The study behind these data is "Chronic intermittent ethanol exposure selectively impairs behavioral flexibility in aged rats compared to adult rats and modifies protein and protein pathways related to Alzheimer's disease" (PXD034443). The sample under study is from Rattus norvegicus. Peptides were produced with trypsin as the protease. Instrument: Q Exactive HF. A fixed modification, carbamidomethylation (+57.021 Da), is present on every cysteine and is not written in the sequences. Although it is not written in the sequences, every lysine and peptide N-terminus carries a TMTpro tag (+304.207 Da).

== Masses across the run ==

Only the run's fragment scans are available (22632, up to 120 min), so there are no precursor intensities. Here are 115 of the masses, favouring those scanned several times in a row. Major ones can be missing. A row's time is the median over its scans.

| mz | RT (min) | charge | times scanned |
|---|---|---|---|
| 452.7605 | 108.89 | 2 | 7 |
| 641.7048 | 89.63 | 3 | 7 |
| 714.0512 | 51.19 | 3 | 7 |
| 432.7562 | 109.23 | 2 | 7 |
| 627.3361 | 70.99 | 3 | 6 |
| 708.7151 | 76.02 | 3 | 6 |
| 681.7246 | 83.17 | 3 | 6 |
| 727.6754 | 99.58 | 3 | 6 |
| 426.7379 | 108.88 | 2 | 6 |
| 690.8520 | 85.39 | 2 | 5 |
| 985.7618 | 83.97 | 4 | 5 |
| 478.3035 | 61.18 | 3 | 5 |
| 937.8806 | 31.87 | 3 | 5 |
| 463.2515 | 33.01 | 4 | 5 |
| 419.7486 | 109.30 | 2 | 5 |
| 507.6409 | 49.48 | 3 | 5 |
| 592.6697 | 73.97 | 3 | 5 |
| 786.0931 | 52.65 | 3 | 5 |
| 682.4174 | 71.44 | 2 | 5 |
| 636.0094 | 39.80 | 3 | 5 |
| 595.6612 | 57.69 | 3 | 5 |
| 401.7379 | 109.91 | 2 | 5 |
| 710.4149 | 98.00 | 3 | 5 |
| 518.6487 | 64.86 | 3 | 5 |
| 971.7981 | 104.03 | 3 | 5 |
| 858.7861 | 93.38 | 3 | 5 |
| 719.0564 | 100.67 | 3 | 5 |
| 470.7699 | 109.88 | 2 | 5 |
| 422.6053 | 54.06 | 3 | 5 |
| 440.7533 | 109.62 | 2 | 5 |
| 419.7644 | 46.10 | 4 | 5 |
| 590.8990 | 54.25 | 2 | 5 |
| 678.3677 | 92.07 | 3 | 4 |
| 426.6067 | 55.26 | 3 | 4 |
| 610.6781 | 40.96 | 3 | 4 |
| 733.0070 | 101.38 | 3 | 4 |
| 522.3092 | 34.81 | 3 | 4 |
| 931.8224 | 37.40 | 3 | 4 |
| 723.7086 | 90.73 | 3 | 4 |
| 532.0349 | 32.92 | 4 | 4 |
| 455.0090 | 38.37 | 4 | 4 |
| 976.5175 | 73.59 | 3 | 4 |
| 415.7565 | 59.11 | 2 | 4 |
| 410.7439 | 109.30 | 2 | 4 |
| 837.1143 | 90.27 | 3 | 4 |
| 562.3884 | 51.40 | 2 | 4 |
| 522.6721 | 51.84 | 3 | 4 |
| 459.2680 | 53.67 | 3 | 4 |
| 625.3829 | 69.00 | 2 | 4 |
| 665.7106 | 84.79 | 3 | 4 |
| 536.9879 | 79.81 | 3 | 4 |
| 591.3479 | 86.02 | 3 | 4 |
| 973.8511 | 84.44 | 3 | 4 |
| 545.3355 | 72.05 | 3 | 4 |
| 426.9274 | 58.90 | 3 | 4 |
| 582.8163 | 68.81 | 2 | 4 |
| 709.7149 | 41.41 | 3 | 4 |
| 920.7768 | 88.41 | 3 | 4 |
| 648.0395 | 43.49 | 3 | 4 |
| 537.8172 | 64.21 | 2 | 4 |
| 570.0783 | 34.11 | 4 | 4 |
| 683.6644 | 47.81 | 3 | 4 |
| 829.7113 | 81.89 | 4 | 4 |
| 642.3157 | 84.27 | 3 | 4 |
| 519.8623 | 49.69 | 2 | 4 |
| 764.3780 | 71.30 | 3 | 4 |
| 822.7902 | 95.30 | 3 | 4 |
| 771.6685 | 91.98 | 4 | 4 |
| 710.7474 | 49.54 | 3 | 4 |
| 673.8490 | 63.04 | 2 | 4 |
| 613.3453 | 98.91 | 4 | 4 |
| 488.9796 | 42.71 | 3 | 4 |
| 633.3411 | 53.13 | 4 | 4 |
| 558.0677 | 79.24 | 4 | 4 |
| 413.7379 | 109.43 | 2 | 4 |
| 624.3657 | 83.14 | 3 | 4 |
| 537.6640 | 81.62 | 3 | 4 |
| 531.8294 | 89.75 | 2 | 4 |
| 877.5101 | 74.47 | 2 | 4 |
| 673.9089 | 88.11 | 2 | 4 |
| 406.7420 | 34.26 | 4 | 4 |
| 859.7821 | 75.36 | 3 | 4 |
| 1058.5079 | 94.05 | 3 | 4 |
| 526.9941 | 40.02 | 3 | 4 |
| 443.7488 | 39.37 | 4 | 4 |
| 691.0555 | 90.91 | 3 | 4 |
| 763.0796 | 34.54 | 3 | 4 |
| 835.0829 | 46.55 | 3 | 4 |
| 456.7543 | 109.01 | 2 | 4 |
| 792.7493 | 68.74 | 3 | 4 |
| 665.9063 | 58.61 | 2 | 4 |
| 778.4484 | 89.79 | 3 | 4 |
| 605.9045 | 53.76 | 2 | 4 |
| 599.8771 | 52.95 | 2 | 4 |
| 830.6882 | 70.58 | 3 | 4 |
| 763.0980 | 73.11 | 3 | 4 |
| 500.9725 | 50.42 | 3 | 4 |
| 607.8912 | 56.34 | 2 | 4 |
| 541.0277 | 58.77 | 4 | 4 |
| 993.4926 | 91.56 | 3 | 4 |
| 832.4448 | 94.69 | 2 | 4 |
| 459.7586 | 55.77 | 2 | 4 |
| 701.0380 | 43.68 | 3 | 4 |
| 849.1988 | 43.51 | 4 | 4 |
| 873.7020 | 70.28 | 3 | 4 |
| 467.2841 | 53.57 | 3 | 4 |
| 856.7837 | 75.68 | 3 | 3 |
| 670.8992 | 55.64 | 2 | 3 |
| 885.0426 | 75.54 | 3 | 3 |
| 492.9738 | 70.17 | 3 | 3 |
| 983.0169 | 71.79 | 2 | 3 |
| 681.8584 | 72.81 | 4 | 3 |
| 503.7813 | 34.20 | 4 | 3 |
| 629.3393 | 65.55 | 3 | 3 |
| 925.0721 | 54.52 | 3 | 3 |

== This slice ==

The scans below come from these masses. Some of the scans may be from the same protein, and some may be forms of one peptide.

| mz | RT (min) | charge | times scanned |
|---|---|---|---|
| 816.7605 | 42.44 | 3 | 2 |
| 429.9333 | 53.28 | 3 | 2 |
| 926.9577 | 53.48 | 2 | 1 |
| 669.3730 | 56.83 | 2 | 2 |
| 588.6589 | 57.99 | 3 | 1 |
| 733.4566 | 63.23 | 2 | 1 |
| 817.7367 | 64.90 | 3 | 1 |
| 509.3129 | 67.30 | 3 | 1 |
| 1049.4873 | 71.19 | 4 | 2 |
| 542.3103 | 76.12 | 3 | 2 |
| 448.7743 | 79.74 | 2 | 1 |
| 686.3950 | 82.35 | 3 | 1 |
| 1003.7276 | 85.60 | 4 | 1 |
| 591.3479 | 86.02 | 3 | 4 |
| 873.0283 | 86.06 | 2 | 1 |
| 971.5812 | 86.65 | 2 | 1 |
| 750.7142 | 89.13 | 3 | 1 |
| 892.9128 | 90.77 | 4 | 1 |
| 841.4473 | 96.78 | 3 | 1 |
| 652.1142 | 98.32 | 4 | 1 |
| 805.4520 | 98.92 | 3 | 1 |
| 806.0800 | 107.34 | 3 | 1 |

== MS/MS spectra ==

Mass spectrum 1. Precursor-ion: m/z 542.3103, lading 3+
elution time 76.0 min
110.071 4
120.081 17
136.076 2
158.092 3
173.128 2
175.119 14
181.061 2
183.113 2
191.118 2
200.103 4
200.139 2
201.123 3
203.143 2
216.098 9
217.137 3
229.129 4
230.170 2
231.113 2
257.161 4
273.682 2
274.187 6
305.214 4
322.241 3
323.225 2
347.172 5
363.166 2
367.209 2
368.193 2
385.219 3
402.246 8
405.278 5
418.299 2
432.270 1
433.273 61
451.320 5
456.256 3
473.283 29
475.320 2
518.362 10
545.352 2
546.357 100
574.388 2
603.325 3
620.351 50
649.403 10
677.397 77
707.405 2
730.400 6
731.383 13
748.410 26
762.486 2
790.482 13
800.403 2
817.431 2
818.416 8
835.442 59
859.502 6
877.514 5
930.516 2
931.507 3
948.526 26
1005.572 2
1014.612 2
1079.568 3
Interpreted peaks:
175.119 y(1)+ +R
274.187 y(2)+ +V
402.246 y(3)+ +Q
473.283 y(4)+ +A
620.351 y(5)+ +F
748.410 y(6)+ +Q
835.442 y(7)+ +S
948.526 y(8)+ +L
1079.568 y(9)+ +M
433.273 b(1)+ +Q
546.357 b(2)+ +L
677.397 b(3)+ +M
790.482 b(4)+ +L
877.514 b(5)+ +S
1005.572 b(6)+ +Q
158.092 y(1)-NH3+
257.161 y(2)-NH3+
385.219 y(3)-NH3+
456.256 y(4)-NH3+
603.325 y(5)-NH3+
731.383 y(6)-NH3+
817.431 y(7)-H2O+
818.416 y(7)-NH3+
930.516 y(8)-H2O+
931.507 y(8)-NH3+
859.502 b(5)-H2O+
405.278 a(1)+
518.362 a(2)+
649.403 a(3)+
762.486 a(4)+
173.128 int. LS-CO
183.113 int. LS-H2O
200.103 int. AQ
201.123 int. LS
216.098 int. SQ
347.172 int. QFA
363.166 int. SQF
120.081 imm. F
305.214 cleaved tag
Match: QLMLSQFAQVR (confidence 0.99)

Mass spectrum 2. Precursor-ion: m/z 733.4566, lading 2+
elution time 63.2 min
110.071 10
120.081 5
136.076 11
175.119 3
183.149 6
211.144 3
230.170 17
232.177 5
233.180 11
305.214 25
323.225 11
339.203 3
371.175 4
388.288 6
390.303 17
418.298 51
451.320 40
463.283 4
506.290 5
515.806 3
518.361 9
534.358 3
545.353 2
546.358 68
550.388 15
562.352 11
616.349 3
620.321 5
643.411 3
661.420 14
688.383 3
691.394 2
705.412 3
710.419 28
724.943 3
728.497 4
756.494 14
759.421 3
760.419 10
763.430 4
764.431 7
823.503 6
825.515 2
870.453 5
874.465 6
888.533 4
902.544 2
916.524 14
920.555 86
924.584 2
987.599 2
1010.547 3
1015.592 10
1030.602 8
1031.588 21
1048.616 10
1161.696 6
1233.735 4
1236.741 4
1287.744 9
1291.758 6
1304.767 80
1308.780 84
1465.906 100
Interpreted peaks:
451.320 y(1)+ +K
550.388 y(2)+ +V
710.419 y(3)+ +C
823.503 y(4)+ +L
920.555 y(5)+ +P
1048.616 y(6)+ +Q
418.298 b(1)+ +L
546.358 b(2)+ +Q
643.411 b(3)+ +P
756.494 b(4)+ +L
916.524 b(5)+ +C
1015.592 b(6)+ +V
1031.588 y(6)-NH3+
390.303 a(1)+
518.361 a(2)+
728.497 a(4)+
888.533 a(5)+
987.599 a(6)+
724.943 prec-NH3++
1465.906 prec+
183.149 int. PL-CO
211.144 int. PL
339.203 int. QPL
371.175 int. PLC
305.214 cleaved tag
Match: LQPLCVK (confidence 0.99)

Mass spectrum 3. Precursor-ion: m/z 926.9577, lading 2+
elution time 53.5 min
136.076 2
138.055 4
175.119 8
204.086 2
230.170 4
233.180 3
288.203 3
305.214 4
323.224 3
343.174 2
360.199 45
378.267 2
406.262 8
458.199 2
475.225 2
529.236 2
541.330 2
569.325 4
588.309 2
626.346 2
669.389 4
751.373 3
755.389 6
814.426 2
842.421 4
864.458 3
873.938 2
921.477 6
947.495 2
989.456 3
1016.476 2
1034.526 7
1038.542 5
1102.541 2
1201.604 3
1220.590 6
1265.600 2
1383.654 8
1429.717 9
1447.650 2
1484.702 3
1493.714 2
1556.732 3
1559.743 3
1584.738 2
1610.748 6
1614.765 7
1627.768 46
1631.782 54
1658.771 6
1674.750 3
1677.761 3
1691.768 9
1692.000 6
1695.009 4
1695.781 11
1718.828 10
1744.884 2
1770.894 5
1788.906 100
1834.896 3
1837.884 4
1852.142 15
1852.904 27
Interpreted peaks:
175.119 y(1)+ +R
360.199 y(3)+ +GQ
475.225 y(4)+ +D
588.309 y(5)+ +L
751.373 y(6)+ +Y
864.458 y(7)+ +L
1447.650 y(12)+
406.262 b(1)+ +T
569.325 b(2)+ +Y
626.346 b(3)+ +G
755.389 b(4)+ +E
842.421 b(5)+ +S
989.456 b(6)+ +M[+15.9949]
1102.541 b(7)+ +L
1265.600 b(8)+ +Y
1493.714 b(10)+ +LD
343.174 y(3)-NH3+
458.199 y(4)-NH3+
947.495 y(8)-CH4SO+
1034.526 y(9)-CH4SO+
1220.590 y(11)-CH4SO+
1383.654 y(12)-CH4SO+
1038.542 b(7)-CH4SO+
1201.604 b(8)-CH4SO+
1429.717 b(10)-CH4SO+
378.267 a(1)+
541.330 a(2)+
814.426 a(5)+
1852.904 prec+
136.076 imm. Y
305.214 cleaved tag
Match: TYGESM[+15.9949]LYLDGQR (confidence 0.99)

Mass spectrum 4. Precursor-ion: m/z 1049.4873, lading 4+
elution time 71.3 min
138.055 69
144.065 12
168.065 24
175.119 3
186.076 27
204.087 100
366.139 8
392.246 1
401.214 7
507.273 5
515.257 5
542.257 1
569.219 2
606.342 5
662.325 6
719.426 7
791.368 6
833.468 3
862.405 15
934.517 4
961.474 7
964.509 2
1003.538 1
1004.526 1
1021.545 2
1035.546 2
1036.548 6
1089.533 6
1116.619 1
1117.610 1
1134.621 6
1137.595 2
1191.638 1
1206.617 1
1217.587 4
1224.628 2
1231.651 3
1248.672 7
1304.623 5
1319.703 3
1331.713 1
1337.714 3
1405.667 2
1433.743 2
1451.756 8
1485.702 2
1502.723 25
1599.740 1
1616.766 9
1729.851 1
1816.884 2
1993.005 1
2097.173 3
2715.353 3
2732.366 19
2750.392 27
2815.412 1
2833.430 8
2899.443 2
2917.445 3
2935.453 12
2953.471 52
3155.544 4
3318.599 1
Interpreted peaks:
175.119 y(1)+ +R
401.214 y(3)+ +PE
515.257 y(4)+ +N
662.325 y(5)+ +F
791.368 y(6)+ +E
862.405 y(7)+ +A
961.474 y(8)+ +V
1089.533 y(9)+ +Q
1217.587 y(10)+ +Q
1304.623 y(11)+ +S
1405.667 y(12)+ +T
1502.723 y(13)+ +P
1616.766 y(14)+ +N
1729.851 y(15)+ +L
1816.884 y(16)+ +S
392.246 b(1)+ +S
507.273 b(2)+ +D
606.342 b(3)+ +V
719.426 b(4)+ +L
833.468 b(5)+ +N
934.517 b(6)+ +T
1021.545 b(7)+ +S
1248.672 b(9)+ +LN
1485.702 y(13)-NH3+
1599.740 y(14)-NH3+
1003.538 b(7)-H2O+
1004.526 b(7)-NH3+
1116.619 b(8)-H2O+
1117.610 b(8)-NH3+
1231.651 b(9)-NH3+
138.055 HexNAc fragment oxonium
144.065 HexNAc fragment oxonium
168.065 HexNAc-2H2O oxonium
186.076 HexNAc-H2O oxonium
204.087 HexNAc oxonium
366.139 HexHexNAc oxonium
2750.392 Y0+
2953.471 Y1+
3318.599 Y3+
542.257 int. PTSQQ
Match: SDVLNTSLNPTSQQVAEFNPER, glycosylated (about 1445 Da of glycan, composition uncertain) (confidence 0.90)

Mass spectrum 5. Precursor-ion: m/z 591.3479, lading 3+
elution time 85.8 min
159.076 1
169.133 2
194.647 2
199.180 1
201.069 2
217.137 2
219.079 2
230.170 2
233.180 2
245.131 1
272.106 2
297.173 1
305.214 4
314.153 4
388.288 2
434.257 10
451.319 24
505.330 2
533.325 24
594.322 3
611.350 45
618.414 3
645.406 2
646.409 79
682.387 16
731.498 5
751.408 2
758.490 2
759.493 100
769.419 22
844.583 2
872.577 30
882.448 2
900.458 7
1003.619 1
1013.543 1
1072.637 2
Interpreted peaks:
451.319 y(1)+ +K
611.350 y(2)+ +C
682.387 y(3)+ +A
769.419 y(4)+ +S
900.458 y(5)+ +M
1013.543 y(6)+ +L
434.257 b(1)+ +E
533.325 b(2)+ +V
646.409 b(3)+ +L
759.493 b(4)+ +L
872.577 b(5)+ +L
1003.619 b(6)+ +M
594.322 y(2)-NH3+
751.408 y(4)-H2O+
882.448 y(5)-H2O+
1072.637 b(7)-H2O+
505.330 a(2)+
618.414 a(3)+
731.498 a(4)+
844.583 a(5)+
159.076 int. SA
201.069 int. MS-H2O
217.137 int. LM-CO
219.079 int. MS
245.131 int. LM
305.214 cleaved tag
Match: EVLLLMSACK (confidence 0.99)

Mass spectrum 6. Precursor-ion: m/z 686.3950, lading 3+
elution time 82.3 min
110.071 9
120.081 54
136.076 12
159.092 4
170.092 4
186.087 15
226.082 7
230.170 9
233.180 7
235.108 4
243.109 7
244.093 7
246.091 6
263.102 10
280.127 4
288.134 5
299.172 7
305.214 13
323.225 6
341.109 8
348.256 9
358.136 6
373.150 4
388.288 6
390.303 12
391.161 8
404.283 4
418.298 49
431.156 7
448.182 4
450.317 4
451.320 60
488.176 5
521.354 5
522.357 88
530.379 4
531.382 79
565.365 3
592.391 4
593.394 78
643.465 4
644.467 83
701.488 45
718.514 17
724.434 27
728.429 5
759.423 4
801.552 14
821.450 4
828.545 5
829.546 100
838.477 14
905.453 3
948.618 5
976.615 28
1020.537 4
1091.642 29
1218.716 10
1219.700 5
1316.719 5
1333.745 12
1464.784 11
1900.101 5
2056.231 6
Interpreted peaks:
451.320 y(1)+ +K
522.357 y(2)+ +A
593.394 y(3)+ +A
724.434 y(4)+ +M
838.477 y(5)+ +N
418.298 b(1)+ +I
531.382 b(2)+ +I
644.467 b(3)+ +L
701.488 b(4)+ +G
829.546 b(5)+ +Q
976.615 b(6)+ +F
1091.642 b(7)+ +D
1219.700 b(8)+ +Q
1333.745 b(9)+ +N
1464.784 b(10)+ +M
821.450 y(5)-NH3+
1316.719 b(9)-NH3+
390.303 a(1)+
801.552 a(5)+
948.618 a(6)+
186.087 int. GQ
235.108 int. FD-CO
243.109 int. QN
244.093 int. DQ
246.091 int. NM
263.102 int. FD
299.172 int. LGQ
358.136 int. DQN
391.161 int. QFD
448.182 int. GQFD
120.081 imm. F
305.214 cleaved tag
Match: IILGQFDQNMAAK (confidence 0.99)

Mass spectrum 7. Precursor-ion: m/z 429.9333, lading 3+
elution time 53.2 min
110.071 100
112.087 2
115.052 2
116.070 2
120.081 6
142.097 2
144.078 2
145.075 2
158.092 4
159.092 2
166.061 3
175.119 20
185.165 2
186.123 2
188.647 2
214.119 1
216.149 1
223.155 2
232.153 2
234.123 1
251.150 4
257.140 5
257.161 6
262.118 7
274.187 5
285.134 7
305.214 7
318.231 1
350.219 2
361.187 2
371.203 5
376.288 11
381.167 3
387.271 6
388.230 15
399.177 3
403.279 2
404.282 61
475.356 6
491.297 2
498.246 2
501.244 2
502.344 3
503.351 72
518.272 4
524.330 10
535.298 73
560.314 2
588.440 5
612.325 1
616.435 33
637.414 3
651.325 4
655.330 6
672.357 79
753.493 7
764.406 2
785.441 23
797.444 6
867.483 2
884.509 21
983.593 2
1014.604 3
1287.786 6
Interpreted peaks:
175.119 y(1)+ +R
274.187 y(2)+ +V
388.230 y(3)+ +N
535.298 y(4)+ +F
672.357 y(5)+ +H
785.441 y(6)+ +I
884.509 y(7)+ +V
404.282 b(1)+ +V
503.351 b(2)+ +V
616.435 b(3)+ +I
753.493 b(4)+ +H
1014.604 b(6)+ +FN
158.092 y(1)-NH3+
257.161 y(2)-NH3+
371.203 y(3)-NH3+
518.272 y(4)-NH3+
655.330 y(5)-NH3+
867.483 y(7)-NH3+
376.288 a(1)+
475.356 a(2)+
588.440 a(3)+
1287.786 prec+
186.123 int. NV-CO
214.119 int. NV
223.155 int. IH-CO
234.123 int. FN-CO
251.150 int. IH
257.140 int. HF-CO
262.118 int. FN
285.134 int. HF
350.219 int. VIH
361.187 int. FNV
399.177 int. HFN
498.246 int. HFNV
110.071 imm. H
112.087 imm. R-NH3
120.081 imm. F
305.214 cleaved tag
Match: VVIHFNVR (confidence 0.99)
Another precursor seems to contribute: WCLHIVR/3 at m/z 429.92, with y(3)+ 387.271, y(4)+ 524.330, y(5)+ 637.414, b(2)+ 651.325, b(3)+ 764.406, y(6)+ 797.444

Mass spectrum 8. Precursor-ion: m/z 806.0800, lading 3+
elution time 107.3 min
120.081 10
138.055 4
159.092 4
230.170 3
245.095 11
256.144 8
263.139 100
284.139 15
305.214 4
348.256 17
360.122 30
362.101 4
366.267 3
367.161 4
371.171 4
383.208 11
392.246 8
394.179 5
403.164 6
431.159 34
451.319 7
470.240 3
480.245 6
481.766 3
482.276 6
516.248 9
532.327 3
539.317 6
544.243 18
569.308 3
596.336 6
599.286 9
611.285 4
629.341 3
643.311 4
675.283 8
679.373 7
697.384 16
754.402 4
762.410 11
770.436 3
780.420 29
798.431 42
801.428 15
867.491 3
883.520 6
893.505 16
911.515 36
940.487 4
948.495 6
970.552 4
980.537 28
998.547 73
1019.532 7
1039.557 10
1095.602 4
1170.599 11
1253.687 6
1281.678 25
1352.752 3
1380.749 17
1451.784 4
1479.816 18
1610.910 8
Interpreted peaks:
263.139 y(2)+ +PF
394.179 y(3)+ +M
392.246 b(1)+ +S
539.317 b(2)+ +F
596.336 b(3)+ +G
697.384 b(4)+ +T
798.431 b(5)+ +T
911.515 b(6)+ +I
998.547 b(7)+ +S
1095.602 b(8)+ +P
1281.678 b(9)+ +W
1380.749 b(10)+ +V
1479.816 b(11)+ +V
679.373 b(4)-H2O+
780.420 b(5)-H2O+
893.505 b(6)-H2O+
980.537 b(7)-H2O+
770.436 a(5)+
883.520 a(6)+
970.552 a(7)+
1253.687 a(9)+
1352.752 a(10)+
245.095 int. PM[+15.9949]
256.144 int. PW-CO
284.139 int. PW
360.122 int. PM[+15.9949]D
371.171 int. SPW
383.208 int. PWV
431.159 int. PM[+15.9949]DA
470.240 int. SPWV
482.276 int. PWVV
544.243 int. PM[+15.9949]DAL
675.283 int. PM[+15.9949]DALM
120.081 imm. F
159.092 imm. W
305.214 cleaved tag
Match: SFGTTISPWVVPM[+15.9949]DALMPF (confidence 0.80); alternatively SFGTTISPWVVP[+15.9949]MDALMPF (confidence 0.15)
Localization is not certain.

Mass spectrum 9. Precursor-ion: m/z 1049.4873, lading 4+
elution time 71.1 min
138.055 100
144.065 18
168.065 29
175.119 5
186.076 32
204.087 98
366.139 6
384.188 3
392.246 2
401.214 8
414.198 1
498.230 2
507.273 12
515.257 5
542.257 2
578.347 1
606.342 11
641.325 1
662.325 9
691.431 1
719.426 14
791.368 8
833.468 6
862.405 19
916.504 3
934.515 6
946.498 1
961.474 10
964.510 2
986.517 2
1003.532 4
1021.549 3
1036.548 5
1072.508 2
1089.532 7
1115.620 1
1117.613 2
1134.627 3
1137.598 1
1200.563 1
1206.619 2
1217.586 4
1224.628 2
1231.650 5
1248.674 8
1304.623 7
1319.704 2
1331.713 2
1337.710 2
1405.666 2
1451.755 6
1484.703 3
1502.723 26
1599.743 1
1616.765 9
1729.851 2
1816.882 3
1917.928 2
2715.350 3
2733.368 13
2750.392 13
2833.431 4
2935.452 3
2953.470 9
Interpreted peaks:
175.119 y(1)+ +R
401.214 y(3)+ +PE
515.257 y(4)+ +N
662.325 y(5)+ +F
791.368 y(6)+ +E
862.405 y(7)+ +A
961.474 y(8)+ +V
1089.532 y(9)+ +Q
1217.586 y(10)+ +Q
1304.623 y(11)+ +S
1405.666 y(12)+ +T
1502.723 y(13)+ +P
1616.765 y(14)+ +N
1729.851 y(15)+ +L
1816.882 y(16)+ +S
1917.928 y(17)+ +T
392.246 b(1)+ +S
507.273 b(2)+ +D
606.342 b(3)+ +V
719.426 b(4)+ +L
833.468 b(5)+ +N
934.515 b(6)+ +T
1021.549 b(7)+ +S
1134.627 b(8)+ +L
1248.674 b(9)+ +N
384.188 y(3)-NH3+
498.230 y(4)-NH3+
1072.508 y(9)-NH3+
1200.563 y(10)-NH3+
1484.703 y(13)-H2O+
1599.743 y(14)-NH3+
916.504 b(6)-H2O+
1003.532 b(7)-H2O+
1117.613 b(8)-NH3+
1231.650 b(9)-NH3+
578.347 a(3)+
691.431 a(4)+
138.055 HexNAc fragment oxonium
144.065 HexNAc fragment oxonium
168.065 HexNAc-2H2O oxonium
186.076 HexNAc-H2O oxonium
204.087 HexNAc oxonium
366.139 HexHexNAc oxonium
2750.392 Y0+
2953.470 Y1+
414.198 int. PTSQ
542.257 int. PTSQQ
641.325 int. PTSQQV
Match: SDVLNTSLNPTSQQVAEFNPER carrying about 1445 Da of N-glycan of unsettled composition (confidence 0.90)

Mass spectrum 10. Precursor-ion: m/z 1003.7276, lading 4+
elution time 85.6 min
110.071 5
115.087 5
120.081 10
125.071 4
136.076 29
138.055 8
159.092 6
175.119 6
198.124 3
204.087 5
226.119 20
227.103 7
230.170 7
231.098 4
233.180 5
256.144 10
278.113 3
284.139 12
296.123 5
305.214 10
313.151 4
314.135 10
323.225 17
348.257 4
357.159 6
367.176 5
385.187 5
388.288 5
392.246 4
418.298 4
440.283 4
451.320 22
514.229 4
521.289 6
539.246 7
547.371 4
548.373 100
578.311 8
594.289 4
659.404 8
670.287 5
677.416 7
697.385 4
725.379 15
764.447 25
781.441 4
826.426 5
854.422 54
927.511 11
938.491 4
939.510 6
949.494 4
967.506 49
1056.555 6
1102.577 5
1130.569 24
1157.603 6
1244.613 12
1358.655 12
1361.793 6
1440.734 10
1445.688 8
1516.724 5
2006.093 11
Interpreted peaks:
451.320 y(1)+ +K
548.373 y(2)+ +P
677.416 y(3)+ +E
764.447 y(4)+ +S
927.511 y(5)+ +Y
1056.555 y(6)+ +E
1157.603 y(7)+ +T
1440.734 y(9)+ +PW
392.246 b(1)+ +S
521.289 b(2)+ +E
578.311 b(3)+ +G
725.379 b(4)+ +F
854.422 b(5)+ +E
967.506 b(6)+ +L
1130.569 b(7)+ +Y
1244.613 b(8)+ +N
1358.655 b(9)+ +N
1445.688 b(10)+ +S
1516.724 b(11)+ +A
659.404 y(3)-H2O+
949.494 b(6)-H2O+
697.385 a(4)+
826.426 a(5)+
939.510 a(6)+
1102.577 a(7)+
198.124 int. PQ-CO
226.119 int. PQ
227.103 int. PE
231.098 int. TE
256.144 int. PW-CO
278.113 int. YN
284.139 int. PW
296.123 int. SPE-H2O
313.151 int. SPQ
314.135 int. SPE
357.159 int. PQM
367.176 int. PWT-H2O
385.187 int. PWT
514.229 int. PWTE
539.246 int. PESPQ
670.287 int. PESPQM
120.081 imm. F
136.076 imm. Y
159.092 imm. W
305.214 cleaved tag
Match: SEGFELYNNSAQNGSPESPQMPWTEYSEPK (confidence 0.99)

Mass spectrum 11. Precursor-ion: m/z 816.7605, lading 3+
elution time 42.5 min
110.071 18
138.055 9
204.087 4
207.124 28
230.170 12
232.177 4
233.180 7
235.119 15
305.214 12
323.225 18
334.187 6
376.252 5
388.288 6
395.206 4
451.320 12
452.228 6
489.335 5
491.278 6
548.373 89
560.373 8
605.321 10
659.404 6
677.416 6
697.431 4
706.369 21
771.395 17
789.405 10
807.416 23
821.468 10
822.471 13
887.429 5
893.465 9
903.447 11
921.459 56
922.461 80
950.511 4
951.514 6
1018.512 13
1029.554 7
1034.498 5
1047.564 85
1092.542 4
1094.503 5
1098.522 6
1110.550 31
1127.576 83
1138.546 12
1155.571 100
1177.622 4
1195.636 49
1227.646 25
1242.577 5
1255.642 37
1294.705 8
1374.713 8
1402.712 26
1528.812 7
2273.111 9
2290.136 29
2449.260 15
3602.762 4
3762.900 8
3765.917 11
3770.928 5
Interpreted peaks:
451.320 y(1)+ +K
548.373 y(2)+ +P
677.416 y(3)+ +E
821.468 y(5)+ +GS
950.511 y(6)+ +E
1047.564 y(7)+ +P
491.278 b(2)+ +GE
605.321 b(4)+ +GG
706.369 b(5)+ +T
807.416 b(6)+ +T
921.459 b(7)+ +N
1018.512 b(8)+ +P
1155.571 b(9)+ +H
659.404 y(3)-H2O+
1029.554 y(7)-H2O+
789.405 b(6)-H2O+
903.447 b(7)-H2O+
1138.546 b(9)-NH3+
893.465 a(7)+
1127.576 a(9)+
207.124 int. PH-CO
235.119 int. PH
334.187 int. PHV
110.071 imm. H
305.214 cleaved tag
Match: GEGGTTNPHVFPEGSEPK (confidence 0.99)

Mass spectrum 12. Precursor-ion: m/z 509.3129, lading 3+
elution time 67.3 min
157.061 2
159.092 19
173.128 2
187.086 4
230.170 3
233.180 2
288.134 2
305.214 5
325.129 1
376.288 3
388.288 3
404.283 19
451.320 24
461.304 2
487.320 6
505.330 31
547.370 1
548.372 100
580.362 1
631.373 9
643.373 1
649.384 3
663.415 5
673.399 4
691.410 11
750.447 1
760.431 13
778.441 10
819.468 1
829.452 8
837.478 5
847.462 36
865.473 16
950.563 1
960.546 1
Interpreted peaks:
451.320 y(1)+ +K
548.372 y(2)+ +P
404.283 b(1)+ +V
505.330 b(2)+ +T
691.410 b(3)+ +W
778.441 b(4)+ +S
865.473 b(5)+ +S
487.320 b(2)-H2O+
673.399 b(3)-H2O+
760.431 b(4)-H2O+
847.462 b(5)-H2O+
960.546 b(6)-H2O+
376.288 a(1)+
663.415 a(3)+
750.447 a(4)+
837.478 a(5)+
288.134 int. TW
159.092 imm. W
305.214 cleaved tag
Match: VTWSSIPK (confidence 0.99)

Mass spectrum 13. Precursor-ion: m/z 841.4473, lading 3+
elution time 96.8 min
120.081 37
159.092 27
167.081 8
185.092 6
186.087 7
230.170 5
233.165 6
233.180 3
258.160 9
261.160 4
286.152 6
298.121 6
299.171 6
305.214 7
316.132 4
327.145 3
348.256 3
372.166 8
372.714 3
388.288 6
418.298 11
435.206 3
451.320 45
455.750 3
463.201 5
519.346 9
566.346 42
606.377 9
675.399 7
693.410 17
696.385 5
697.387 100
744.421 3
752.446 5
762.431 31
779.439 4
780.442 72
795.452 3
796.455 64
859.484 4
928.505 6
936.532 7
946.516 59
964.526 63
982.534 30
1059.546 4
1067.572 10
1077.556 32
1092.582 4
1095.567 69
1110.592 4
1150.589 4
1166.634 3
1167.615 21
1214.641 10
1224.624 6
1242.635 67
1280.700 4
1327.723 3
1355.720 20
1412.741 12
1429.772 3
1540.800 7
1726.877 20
Interpreted peaks:
451.320 y(1)+ +K
566.346 y(2)+ +D
697.387 y(3)+ +M
796.455 y(4)+ +V
982.534 y(5)+ +W
1110.592 y(6)+ +Q
1167.615 y(7)+ +G
1280.700 y(8)+ +I
418.298 b(1)+ +L
519.346 b(2)+ +T
606.377 b(3)+ +S
693.410 b(4)+ +S
780.442 b(5)+ +S
964.526 b(7)+ +PS
1095.567 b(8)+ +M
1242.635 b(9)+ +F
1355.720 b(10)+ +I
1412.741 b(11)+ +G
1540.800 b(12)+ +Q
1726.877 b(13)+ +W
1092.582 y(6)-H2O+
1150.589 y(7)-NH3+
675.399 b(4)-H2O+
762.431 b(5)-H2O+
859.484 b(6)-H2O+
946.516 b(7)-H2O+
1077.556 b(8)-H2O+
1224.624 b(9)-H2O+
752.446 a(5)+
936.532 a(7)+
1067.572 a(8)+
1214.641 a(9)+
1327.723 a(10)+
167.081 int. SP-H2O
185.092 int. SP
186.087 int. GQ
233.165 int. FI-CO
261.160 int. FI
298.121 int. PSM-H2O
299.171 int. IGQ
316.132 int. PSM
372.166 int. GQW
463.201 int. PSMF
120.081 imm. F
159.092 imm. W
305.214 cleaved tag
Match: LTSSSPSMFIGQWVMDK (confidence 0.99)

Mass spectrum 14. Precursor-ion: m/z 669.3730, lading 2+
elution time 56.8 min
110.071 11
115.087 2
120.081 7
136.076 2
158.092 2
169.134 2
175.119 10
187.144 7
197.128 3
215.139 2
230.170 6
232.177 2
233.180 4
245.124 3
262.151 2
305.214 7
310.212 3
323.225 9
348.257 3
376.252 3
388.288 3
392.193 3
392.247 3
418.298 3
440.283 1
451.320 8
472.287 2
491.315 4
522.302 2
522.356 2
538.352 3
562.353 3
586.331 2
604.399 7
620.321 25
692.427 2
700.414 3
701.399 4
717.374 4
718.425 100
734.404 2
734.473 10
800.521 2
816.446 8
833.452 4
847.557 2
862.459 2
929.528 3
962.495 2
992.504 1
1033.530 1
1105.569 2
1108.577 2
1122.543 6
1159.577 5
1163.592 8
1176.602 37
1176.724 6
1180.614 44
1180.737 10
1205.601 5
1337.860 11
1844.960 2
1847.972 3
Interpreted peaks:
175.119 y(1)+ +R
262.151 y(2)+ +S
522.302 y(4)+ +LF
718.425 y(6)+ +PV
833.452 y(7)+ +D
962.495 y(8)+ +E
376.252 b(1)+ +A
620.321 b(3)+ +ED
717.374 b(4)+ +P
816.446 b(5)+ +V
929.528 b(6)+ +L
158.092 y(1)-NH3+
245.124 y(2)-NH3+
392.193 y(3)-NH3+
700.414 y(6)-H2O+
701.399 y(6)-NH3+
348.257 a(1)+
169.134 int. PV-CO
197.128 int. PV
310.212 int. PVL
120.081 imm. F
305.214 cleaved tag
Match: AEDPVLFSR (confidence 0.99)

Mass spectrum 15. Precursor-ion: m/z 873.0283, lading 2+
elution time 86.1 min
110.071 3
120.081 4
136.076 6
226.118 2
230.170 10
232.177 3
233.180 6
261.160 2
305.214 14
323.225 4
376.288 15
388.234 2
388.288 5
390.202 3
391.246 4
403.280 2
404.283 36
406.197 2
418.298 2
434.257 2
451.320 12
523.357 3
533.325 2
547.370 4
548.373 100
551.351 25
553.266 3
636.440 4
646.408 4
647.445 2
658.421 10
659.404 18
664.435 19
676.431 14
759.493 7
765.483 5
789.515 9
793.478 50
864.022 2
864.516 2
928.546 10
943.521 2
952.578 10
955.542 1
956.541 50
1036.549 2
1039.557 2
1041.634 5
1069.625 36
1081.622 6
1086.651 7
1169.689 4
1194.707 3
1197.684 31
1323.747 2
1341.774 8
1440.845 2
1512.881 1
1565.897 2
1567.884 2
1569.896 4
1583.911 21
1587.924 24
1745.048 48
Interpreted peaks:
451.320 y(1)+ +K
548.373 y(2)+ +P
676.431 y(3)+ +Q
789.515 y(4)+ +I
952.578 y(5)+ +Y
1081.622 y(6)+ +E
1194.707 y(7)+ +L
1341.774 y(8)+ +F
404.283 b(1)+ +V
551.351 b(2)+ +F
664.435 b(3)+ +L
793.478 b(4)+ +E
956.541 b(5)+ +Y
1069.625 b(6)+ +I
1197.684 b(7)+ +Q
658.421 y(3)-H2O+
659.404 y(3)-NH3+
376.288 a(1)+
523.357 a(2)+
636.440 a(3)+
765.483 a(4)+
928.546 a(5)+
1041.634 a(6)+
1169.689 a(7)+
864.022 prec-H2O++
864.516 prec-NH3++
1745.048 prec+
226.118 int. QP
261.160 int. FL
390.202 int. FLE
406.197 int. LEY
553.266 int. FLEY
120.081 imm. F
136.076 imm. Y
305.214 cleaved tag
Match: VFLEYIQPK (confidence 0.99)

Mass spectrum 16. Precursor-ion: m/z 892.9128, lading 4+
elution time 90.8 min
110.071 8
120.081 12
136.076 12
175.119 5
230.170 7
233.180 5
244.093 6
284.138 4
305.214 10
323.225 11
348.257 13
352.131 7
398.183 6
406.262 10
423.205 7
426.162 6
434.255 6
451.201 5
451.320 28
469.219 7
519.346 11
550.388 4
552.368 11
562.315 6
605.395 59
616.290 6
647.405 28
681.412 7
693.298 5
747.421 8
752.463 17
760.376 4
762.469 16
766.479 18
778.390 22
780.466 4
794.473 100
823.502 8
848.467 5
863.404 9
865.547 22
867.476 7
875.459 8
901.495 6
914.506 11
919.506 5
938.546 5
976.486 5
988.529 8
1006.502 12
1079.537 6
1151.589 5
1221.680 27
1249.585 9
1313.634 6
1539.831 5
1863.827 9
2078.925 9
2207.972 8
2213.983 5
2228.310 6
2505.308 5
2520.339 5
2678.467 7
Interpreted peaks:
451.320 y(1)+ +K
552.368 y(2)+ +T
681.412 y(3)+ +E
867.476 y(5)+ +GE
1863.827 y(13)+
434.255 b(1)+ +E
562.315 b(2)+ +Q
778.390 b(4)+ +SE
1006.502 b(6)+ +LD
1249.585 b(8)+ +QD
2213.983 b(16)+
760.376 b(4)-H2O+
406.262 a(1)+
305.214 cleaved tag
Match: EQSELDQDLEDVEEVEEEETGEETK, carrying a sodium ion in place of a proton (+21.982 Da) at an undetermined site (confidence 0.40); alternatively something unlisted (confidence 0.60)

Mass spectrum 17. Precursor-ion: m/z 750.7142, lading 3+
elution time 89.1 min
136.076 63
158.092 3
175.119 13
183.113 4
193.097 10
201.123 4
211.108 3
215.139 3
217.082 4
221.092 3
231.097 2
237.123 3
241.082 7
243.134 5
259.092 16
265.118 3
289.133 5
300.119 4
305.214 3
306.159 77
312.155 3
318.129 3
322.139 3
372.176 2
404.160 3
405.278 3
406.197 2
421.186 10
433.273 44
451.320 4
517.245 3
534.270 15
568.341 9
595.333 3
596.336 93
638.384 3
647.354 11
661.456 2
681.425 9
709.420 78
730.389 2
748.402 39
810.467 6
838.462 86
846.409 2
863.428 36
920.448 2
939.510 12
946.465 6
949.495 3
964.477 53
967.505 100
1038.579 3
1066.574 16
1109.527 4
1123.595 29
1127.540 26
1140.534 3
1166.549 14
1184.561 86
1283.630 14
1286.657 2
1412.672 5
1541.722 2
Interpreted peaks:
175.119 y(1)+ +R
306.159 y(2)+ +M
421.186 y(3)+ +D
534.270 y(4)+ +L
647.354 y(5)+ +I
748.402 y(6)+ +T
863.428 y(7)+ +D
964.477 y(8)+ +T
1127.540 y(9)+ +Y
1184.561 y(10)+ +G
1283.630 y(11)+ +V
1412.672 y(12)+ +E
1541.722 y(13)+ +E
433.273 b(1)+ +Q
596.336 b(2)+ +Y
709.420 b(3)+ +L
838.462 b(4)+ +E
967.505 b(5)+ +E
1066.574 b(6)+ +V
1123.595 b(7)+ +G
1286.657 b(8)+ +Y
158.092 y(1)-NH3+
289.133 y(2)-NH3+
404.160 y(3)-NH3+
517.245 y(4)-NH3+
730.389 y(6)-H2O+
846.409 y(7)-NH3+
946.465 y(8)-H2O+
1109.527 y(9)-H2O+
1166.549 y(10)-H2O+
949.495 b(5)-H2O+
405.278 a(1)+
568.341 a(2)+
681.425 a(3)+
810.467 a(4)+
939.510 a(5)+
1038.579 a(6)+
193.097 int. GY-CO
215.139 int. TI
217.082 int. TD
221.092 int. GY
231.097 int. EE-CO
237.123 int. YT-CO
241.082 int. EE-H2O
243.134 int. LE
259.092 int. EE
265.118 int. YT
300.119 int. TDT-H2O
318.129 int. TDT
322.139 int. GYT
372.176 int. LEE
406.197 int. YLE
136.076 imm. Y
305.214 cleaved tag
Match: QYLEEVGYTDTILDMR (confidence 0.99)

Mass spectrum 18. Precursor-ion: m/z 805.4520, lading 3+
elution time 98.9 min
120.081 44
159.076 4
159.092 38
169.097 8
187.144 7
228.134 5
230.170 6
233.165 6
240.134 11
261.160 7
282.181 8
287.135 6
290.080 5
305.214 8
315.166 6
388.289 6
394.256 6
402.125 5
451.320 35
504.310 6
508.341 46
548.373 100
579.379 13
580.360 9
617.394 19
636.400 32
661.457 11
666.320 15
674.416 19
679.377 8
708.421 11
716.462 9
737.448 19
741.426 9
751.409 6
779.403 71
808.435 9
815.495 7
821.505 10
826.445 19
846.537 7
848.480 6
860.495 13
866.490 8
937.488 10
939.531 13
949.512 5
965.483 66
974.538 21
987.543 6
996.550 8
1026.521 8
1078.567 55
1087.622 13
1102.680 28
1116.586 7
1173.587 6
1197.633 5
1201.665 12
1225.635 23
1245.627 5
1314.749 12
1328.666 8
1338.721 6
Interpreted peaks:
451.320 y(1)+ +K
548.373 y(2)+ +P
661.457 y(3)+ +L
846.537 y(5)+ +GQ
666.320 b(3)+ +CSN
779.403 b(4)+ +L
965.483 b(5)+ +W
1078.567 b(6)+ +L
1225.635 b(7)+ +F
1338.721 b(8)+ +L
751.409 a(4)+
937.488 a(5)+
1197.633 a(7)+
159.076 int. TG
228.134 int. NL
233.165 int. LF-CO
261.160 int. LF
287.135 int. TGQ
315.166 int. SNL
120.081 imm. F
159.092 imm. W
305.214 cleaved tag
Match: CSNLWLFLETGQLPK (confidence 0.99)
Another precursor seems to contribute: QAIGWNINIPALLQEK/3 at m/z 806.14, with b(2)+ 504.310, y(2)+ 580.360, b(3)+ 617.394, b(4)+ 674.416, y(3)+ 708.421, y(4)+ 821.505, b(5)+ 860.495, b(6)+ 974.538, b(7)+ 1087.622, y(7)+ 1102.680, b(8)+ 1201.665, b(9)+ 1314.749

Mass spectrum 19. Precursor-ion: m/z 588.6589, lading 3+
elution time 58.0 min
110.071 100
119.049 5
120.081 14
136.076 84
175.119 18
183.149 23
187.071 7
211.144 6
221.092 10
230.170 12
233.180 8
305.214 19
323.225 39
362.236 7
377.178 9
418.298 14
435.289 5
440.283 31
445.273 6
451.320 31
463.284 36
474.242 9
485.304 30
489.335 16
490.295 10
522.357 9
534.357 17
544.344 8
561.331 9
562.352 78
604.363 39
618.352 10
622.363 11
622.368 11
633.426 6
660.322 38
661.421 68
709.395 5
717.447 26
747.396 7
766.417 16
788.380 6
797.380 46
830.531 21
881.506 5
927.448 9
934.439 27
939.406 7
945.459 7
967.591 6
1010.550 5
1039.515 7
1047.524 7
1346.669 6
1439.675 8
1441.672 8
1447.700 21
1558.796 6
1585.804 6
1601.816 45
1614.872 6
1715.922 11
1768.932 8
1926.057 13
Interpreted peaks:
175.119 y(1)+ +R
474.242 y(4)+ +NAN
660.322 y(5)+ +W
797.380 y(6)+ +H
934.439 y(7)+ +H
1047.524 y(8)+ +I
1346.669 y(11)+ +ADI
418.298 b(1)+ +L
489.335 b(2)+ +A
604.363 b(3)+ +D
717.447 b(4)+ +I
830.531 b(5)+ +I
967.591 b(6)+ +H
110.071 imm. H
305.214 cleaved tag
Match: LADIIHHWNANR (confidence 0.99)

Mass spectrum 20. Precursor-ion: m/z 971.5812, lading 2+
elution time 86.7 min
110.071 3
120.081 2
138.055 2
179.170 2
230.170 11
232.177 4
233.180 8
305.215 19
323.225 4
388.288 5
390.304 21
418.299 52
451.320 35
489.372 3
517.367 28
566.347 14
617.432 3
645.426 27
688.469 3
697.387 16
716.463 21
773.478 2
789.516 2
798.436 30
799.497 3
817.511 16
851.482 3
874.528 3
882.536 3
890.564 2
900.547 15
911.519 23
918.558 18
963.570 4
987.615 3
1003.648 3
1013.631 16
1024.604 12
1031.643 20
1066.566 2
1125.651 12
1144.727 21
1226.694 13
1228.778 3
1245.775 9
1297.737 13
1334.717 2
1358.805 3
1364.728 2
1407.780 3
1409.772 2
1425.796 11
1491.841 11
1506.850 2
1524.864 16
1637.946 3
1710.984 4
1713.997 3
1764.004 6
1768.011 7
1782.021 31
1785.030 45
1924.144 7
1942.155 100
Interpreted peaks:
451.320 y(1)+ +K
566.347 y(2)+ +D
697.387 y(3)+ +M
798.436 y(4)+ +T
911.519 y(5)+ +L
1024.604 y(6)+ +L
1125.651 y(7)+ +T
1226.694 y(8)+ +T
1297.737 y(9)+ +A
1425.796 y(10)+ +Q
1524.864 y(11)+ +V
418.299 b(1)+ +I
517.367 b(2)+ +V
645.426 b(3)+ +Q
716.463 b(4)+ +A
817.511 b(5)+ +T
918.558 b(6)+ +T
1031.643 b(7)+ +L
1144.727 b(8)+ +L
1245.775 b(9)+ +T
1491.841 b(11)+ +MD
1407.780 y(10)-H2O+
1506.850 y(11)-H2O+
799.497 b(5)-H2O+
900.547 b(6)-H2O+
1013.631 b(7)-H2O+
1358.805 b(10)-H2O+
390.304 a(1)+
489.372 a(2)+
617.432 a(3)+
688.469 a(4)+
789.516 a(5)+
890.564 a(6)+
1003.648 a(7)+
1942.155 prec+
305.215 cleaved tag
Match: IVQATTLLTMDK (confidence 0.99)

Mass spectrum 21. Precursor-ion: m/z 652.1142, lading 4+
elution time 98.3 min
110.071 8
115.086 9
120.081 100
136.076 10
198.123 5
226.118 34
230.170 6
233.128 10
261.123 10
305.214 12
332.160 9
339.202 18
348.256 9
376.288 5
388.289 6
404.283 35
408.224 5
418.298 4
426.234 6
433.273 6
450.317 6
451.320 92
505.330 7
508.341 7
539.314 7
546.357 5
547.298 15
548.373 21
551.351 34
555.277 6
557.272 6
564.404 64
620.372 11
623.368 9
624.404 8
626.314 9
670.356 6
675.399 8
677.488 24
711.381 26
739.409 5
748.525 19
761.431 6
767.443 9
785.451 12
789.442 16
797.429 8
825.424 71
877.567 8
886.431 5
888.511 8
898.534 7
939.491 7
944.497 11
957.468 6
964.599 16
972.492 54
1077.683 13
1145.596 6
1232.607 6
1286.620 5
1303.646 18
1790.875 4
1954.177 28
Interpreted peaks:
451.320 y(1)+ +K
564.404 y(2)+ +I
677.488 y(3)+ +L
748.525 y(4)+ +A
877.567 y(5)+ +E
964.599 y(6)+ +S
1077.683 y(7)+ +L
404.283 b(1)+ +V
551.351 b(2)+ +F
711.381 b(3)+ +C
825.424 b(4)+ +N
972.492 b(5)+ +F
1232.607 b(7)+ +PY
1303.646 b(8)+ +A
1286.620 b(8)-NH3+
376.288 a(1)+
797.429 a(4)+
944.497 a(5)+
198.123 int. PQ-CO
226.118 int. PQ
233.128 int. PY-CO
261.123 int. PY
332.160 int. PYA
339.202 int. PQL
426.234 int. PQLS
555.277 int. PQLSE
557.272 int. PYAPQ
626.314 int. PQLSEA
670.356 int. PYAPQL
120.081 imm. F
136.076 imm. Y
305.214 cleaved tag
Match: VFCNFPYAPQLSEALIK (confidence 0.99)

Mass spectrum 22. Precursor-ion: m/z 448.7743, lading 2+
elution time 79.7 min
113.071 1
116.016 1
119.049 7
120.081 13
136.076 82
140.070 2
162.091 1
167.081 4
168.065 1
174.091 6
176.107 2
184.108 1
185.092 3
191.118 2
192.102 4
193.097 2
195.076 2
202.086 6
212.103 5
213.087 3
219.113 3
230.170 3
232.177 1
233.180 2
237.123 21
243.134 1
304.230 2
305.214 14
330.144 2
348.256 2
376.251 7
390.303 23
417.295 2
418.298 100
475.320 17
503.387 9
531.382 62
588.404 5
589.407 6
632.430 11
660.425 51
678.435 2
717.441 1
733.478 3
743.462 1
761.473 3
Interpreted peaks: none
Match: no confident match

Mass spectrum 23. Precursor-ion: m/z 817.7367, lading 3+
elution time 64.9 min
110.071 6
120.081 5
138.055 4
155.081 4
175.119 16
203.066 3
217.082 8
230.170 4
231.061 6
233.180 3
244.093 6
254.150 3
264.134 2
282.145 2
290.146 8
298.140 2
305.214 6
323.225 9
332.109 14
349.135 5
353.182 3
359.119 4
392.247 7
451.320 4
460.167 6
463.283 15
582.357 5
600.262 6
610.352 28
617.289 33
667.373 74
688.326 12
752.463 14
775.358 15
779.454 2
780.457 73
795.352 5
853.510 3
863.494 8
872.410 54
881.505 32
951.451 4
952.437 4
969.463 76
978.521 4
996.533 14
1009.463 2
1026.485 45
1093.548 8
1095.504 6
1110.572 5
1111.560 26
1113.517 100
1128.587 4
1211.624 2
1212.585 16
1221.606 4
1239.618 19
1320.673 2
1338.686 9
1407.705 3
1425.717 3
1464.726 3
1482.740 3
Interpreted peaks:
175.119 y(1)+ +R
290.146 y(2)+ +D
617.289 y(5)+ +PTE
688.326 y(6)+ +A
775.358 y(7)+ +S
872.410 y(8)+ +P
969.463 y(9)+ +P
1026.485 y(10)+ +G
1113.517 y(11)+ +S
1212.585 y(12)+ +V
392.247 b(1)+ +S
463.283 b(2)+ +A
610.352 b(3)+ +F
667.373 b(4)+ +G
780.457 b(5)+ +L
881.505 b(6)+ +T
996.533 b(7)+ +D
1111.560 b(8)+ +D
1239.618 b(9)+ +Q
1338.686 b(10)+ +V
1425.717 b(11)+ +S
1482.740 b(12)+ +G
600.262 y(5)-NH3+
951.451 y(9)-H2O+
952.437 y(9)-NH3+
1009.463 y(10)-NH3+
1095.504 y(11)-H2O+
863.494 b(6)-H2O+
978.521 b(7)-H2O+
1093.548 b(8)-H2O+
1221.606 b(9)-H2O+
1320.673 b(10)-H2O+
1407.705 b(11)-H2O+
1464.726 b(12)-H2O+
582.357 a(3)+
752.463 a(5)+
853.510 a(6)+
1211.624 a(9)+
155.081 int. GP
203.066 int. DD-CO
217.082 int. TD
231.061 int. DD
244.093 int. DQ
264.134 int. PPS-H2O
282.145 int. PPS
332.109 int. TDD
353.182 int. PPSA
359.119 int. DDQ
460.167 int. TDDQ
120.081 imm. F
305.214 cleaved tag
Match: SAFGLTDDQVSGPPSAPTEDR (confidence 0.99)

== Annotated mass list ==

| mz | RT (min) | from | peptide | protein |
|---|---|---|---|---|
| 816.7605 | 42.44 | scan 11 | GEGGTTNPHVFPEGSEPK | Otub1 |
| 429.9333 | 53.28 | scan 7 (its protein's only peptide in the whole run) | VVIHFNVR | Plekhb1 (rests on one peptide) |
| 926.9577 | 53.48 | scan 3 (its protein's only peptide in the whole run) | TYGESM[+15.9949]LYLDGQR | Acot9 (rests on one peptide) |
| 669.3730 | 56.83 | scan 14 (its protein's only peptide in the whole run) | AEDPVLFSR | Ptprn (rests on one peptide) |
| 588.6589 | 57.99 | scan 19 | LADIIHHWNANR | Afdn |
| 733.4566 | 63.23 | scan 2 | LQPLCVK | Als2 |
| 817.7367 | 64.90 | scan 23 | SAFGLTDDQVSGPPSAPTEDR | Tfg |
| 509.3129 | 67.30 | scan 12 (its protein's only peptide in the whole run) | VTWSSIPK | Chl1 (rests on one peptide) |
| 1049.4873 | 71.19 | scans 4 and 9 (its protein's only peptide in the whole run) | SDVLNTSLNPTSQQVAEFNPER plus an N-glycan near 1445 Da; its composition is open | Ptprz1 (rests on one peptide) |
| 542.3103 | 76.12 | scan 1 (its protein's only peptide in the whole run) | QLMLSQFAQVR | Ubac2 (rests on one peptide) |
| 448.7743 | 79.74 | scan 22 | no label | - |
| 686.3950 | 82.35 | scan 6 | IILGQFDQNMAAK | Gabbr2 |
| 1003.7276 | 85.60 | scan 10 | SEGFELYNNSAQNGSPESPQMPWTEYSEPK | Afdn |
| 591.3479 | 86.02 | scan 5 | EVLLLMSACK | Synpr |
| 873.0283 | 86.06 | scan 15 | VFLEYIQPK | Ube4a |
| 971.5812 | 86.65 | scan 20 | IVQATTLLTMDK | Afdn |
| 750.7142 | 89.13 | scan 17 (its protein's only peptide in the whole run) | QYLEEVGYTDTILDMR | Strn4 (rests on one peptide) |
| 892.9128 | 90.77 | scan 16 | EQSELDQDLEDVEEVEEEETGEETK with a sodium ion in place of a proton (+21.982 Da) (unlocalised) (only a guess) | Nucleosome assembly protein 1-like 1 (Q6P769), if the peptide is right |
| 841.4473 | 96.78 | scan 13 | LTSSSPSMFIGQWVMDK | Als2 |
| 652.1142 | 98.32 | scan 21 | VFCNFPYAPQLSEALIK | Ube4a |
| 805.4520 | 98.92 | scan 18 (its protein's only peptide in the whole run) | CSNLWLFLETGQLPK | Tmem141 (rests on one peptide) |
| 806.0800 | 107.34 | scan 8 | SFGTTISPWVVPM[+15.9949]DALMPF (site uncertain) | Fah |

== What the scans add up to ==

- Scans 2 and 13: 2 peptides of Alsin (Als2, P0C5Y8). These scans cover residues 542-548 and 1137-1153 of its 1651 residues.
- Scans 10, 19 and 20: 3 peptides of Afadin (Afdn, O35889). These scans cover residues 13-24, 853-864 and 1133-1162 of its 1829 residues.
- Scans 15 and 21: 2 peptides of Ubiquitin conjugation factor E4 A (Ube4a, Q6P7A2). These scans cover residues 309-317 and 708-724 of its 1066 residues.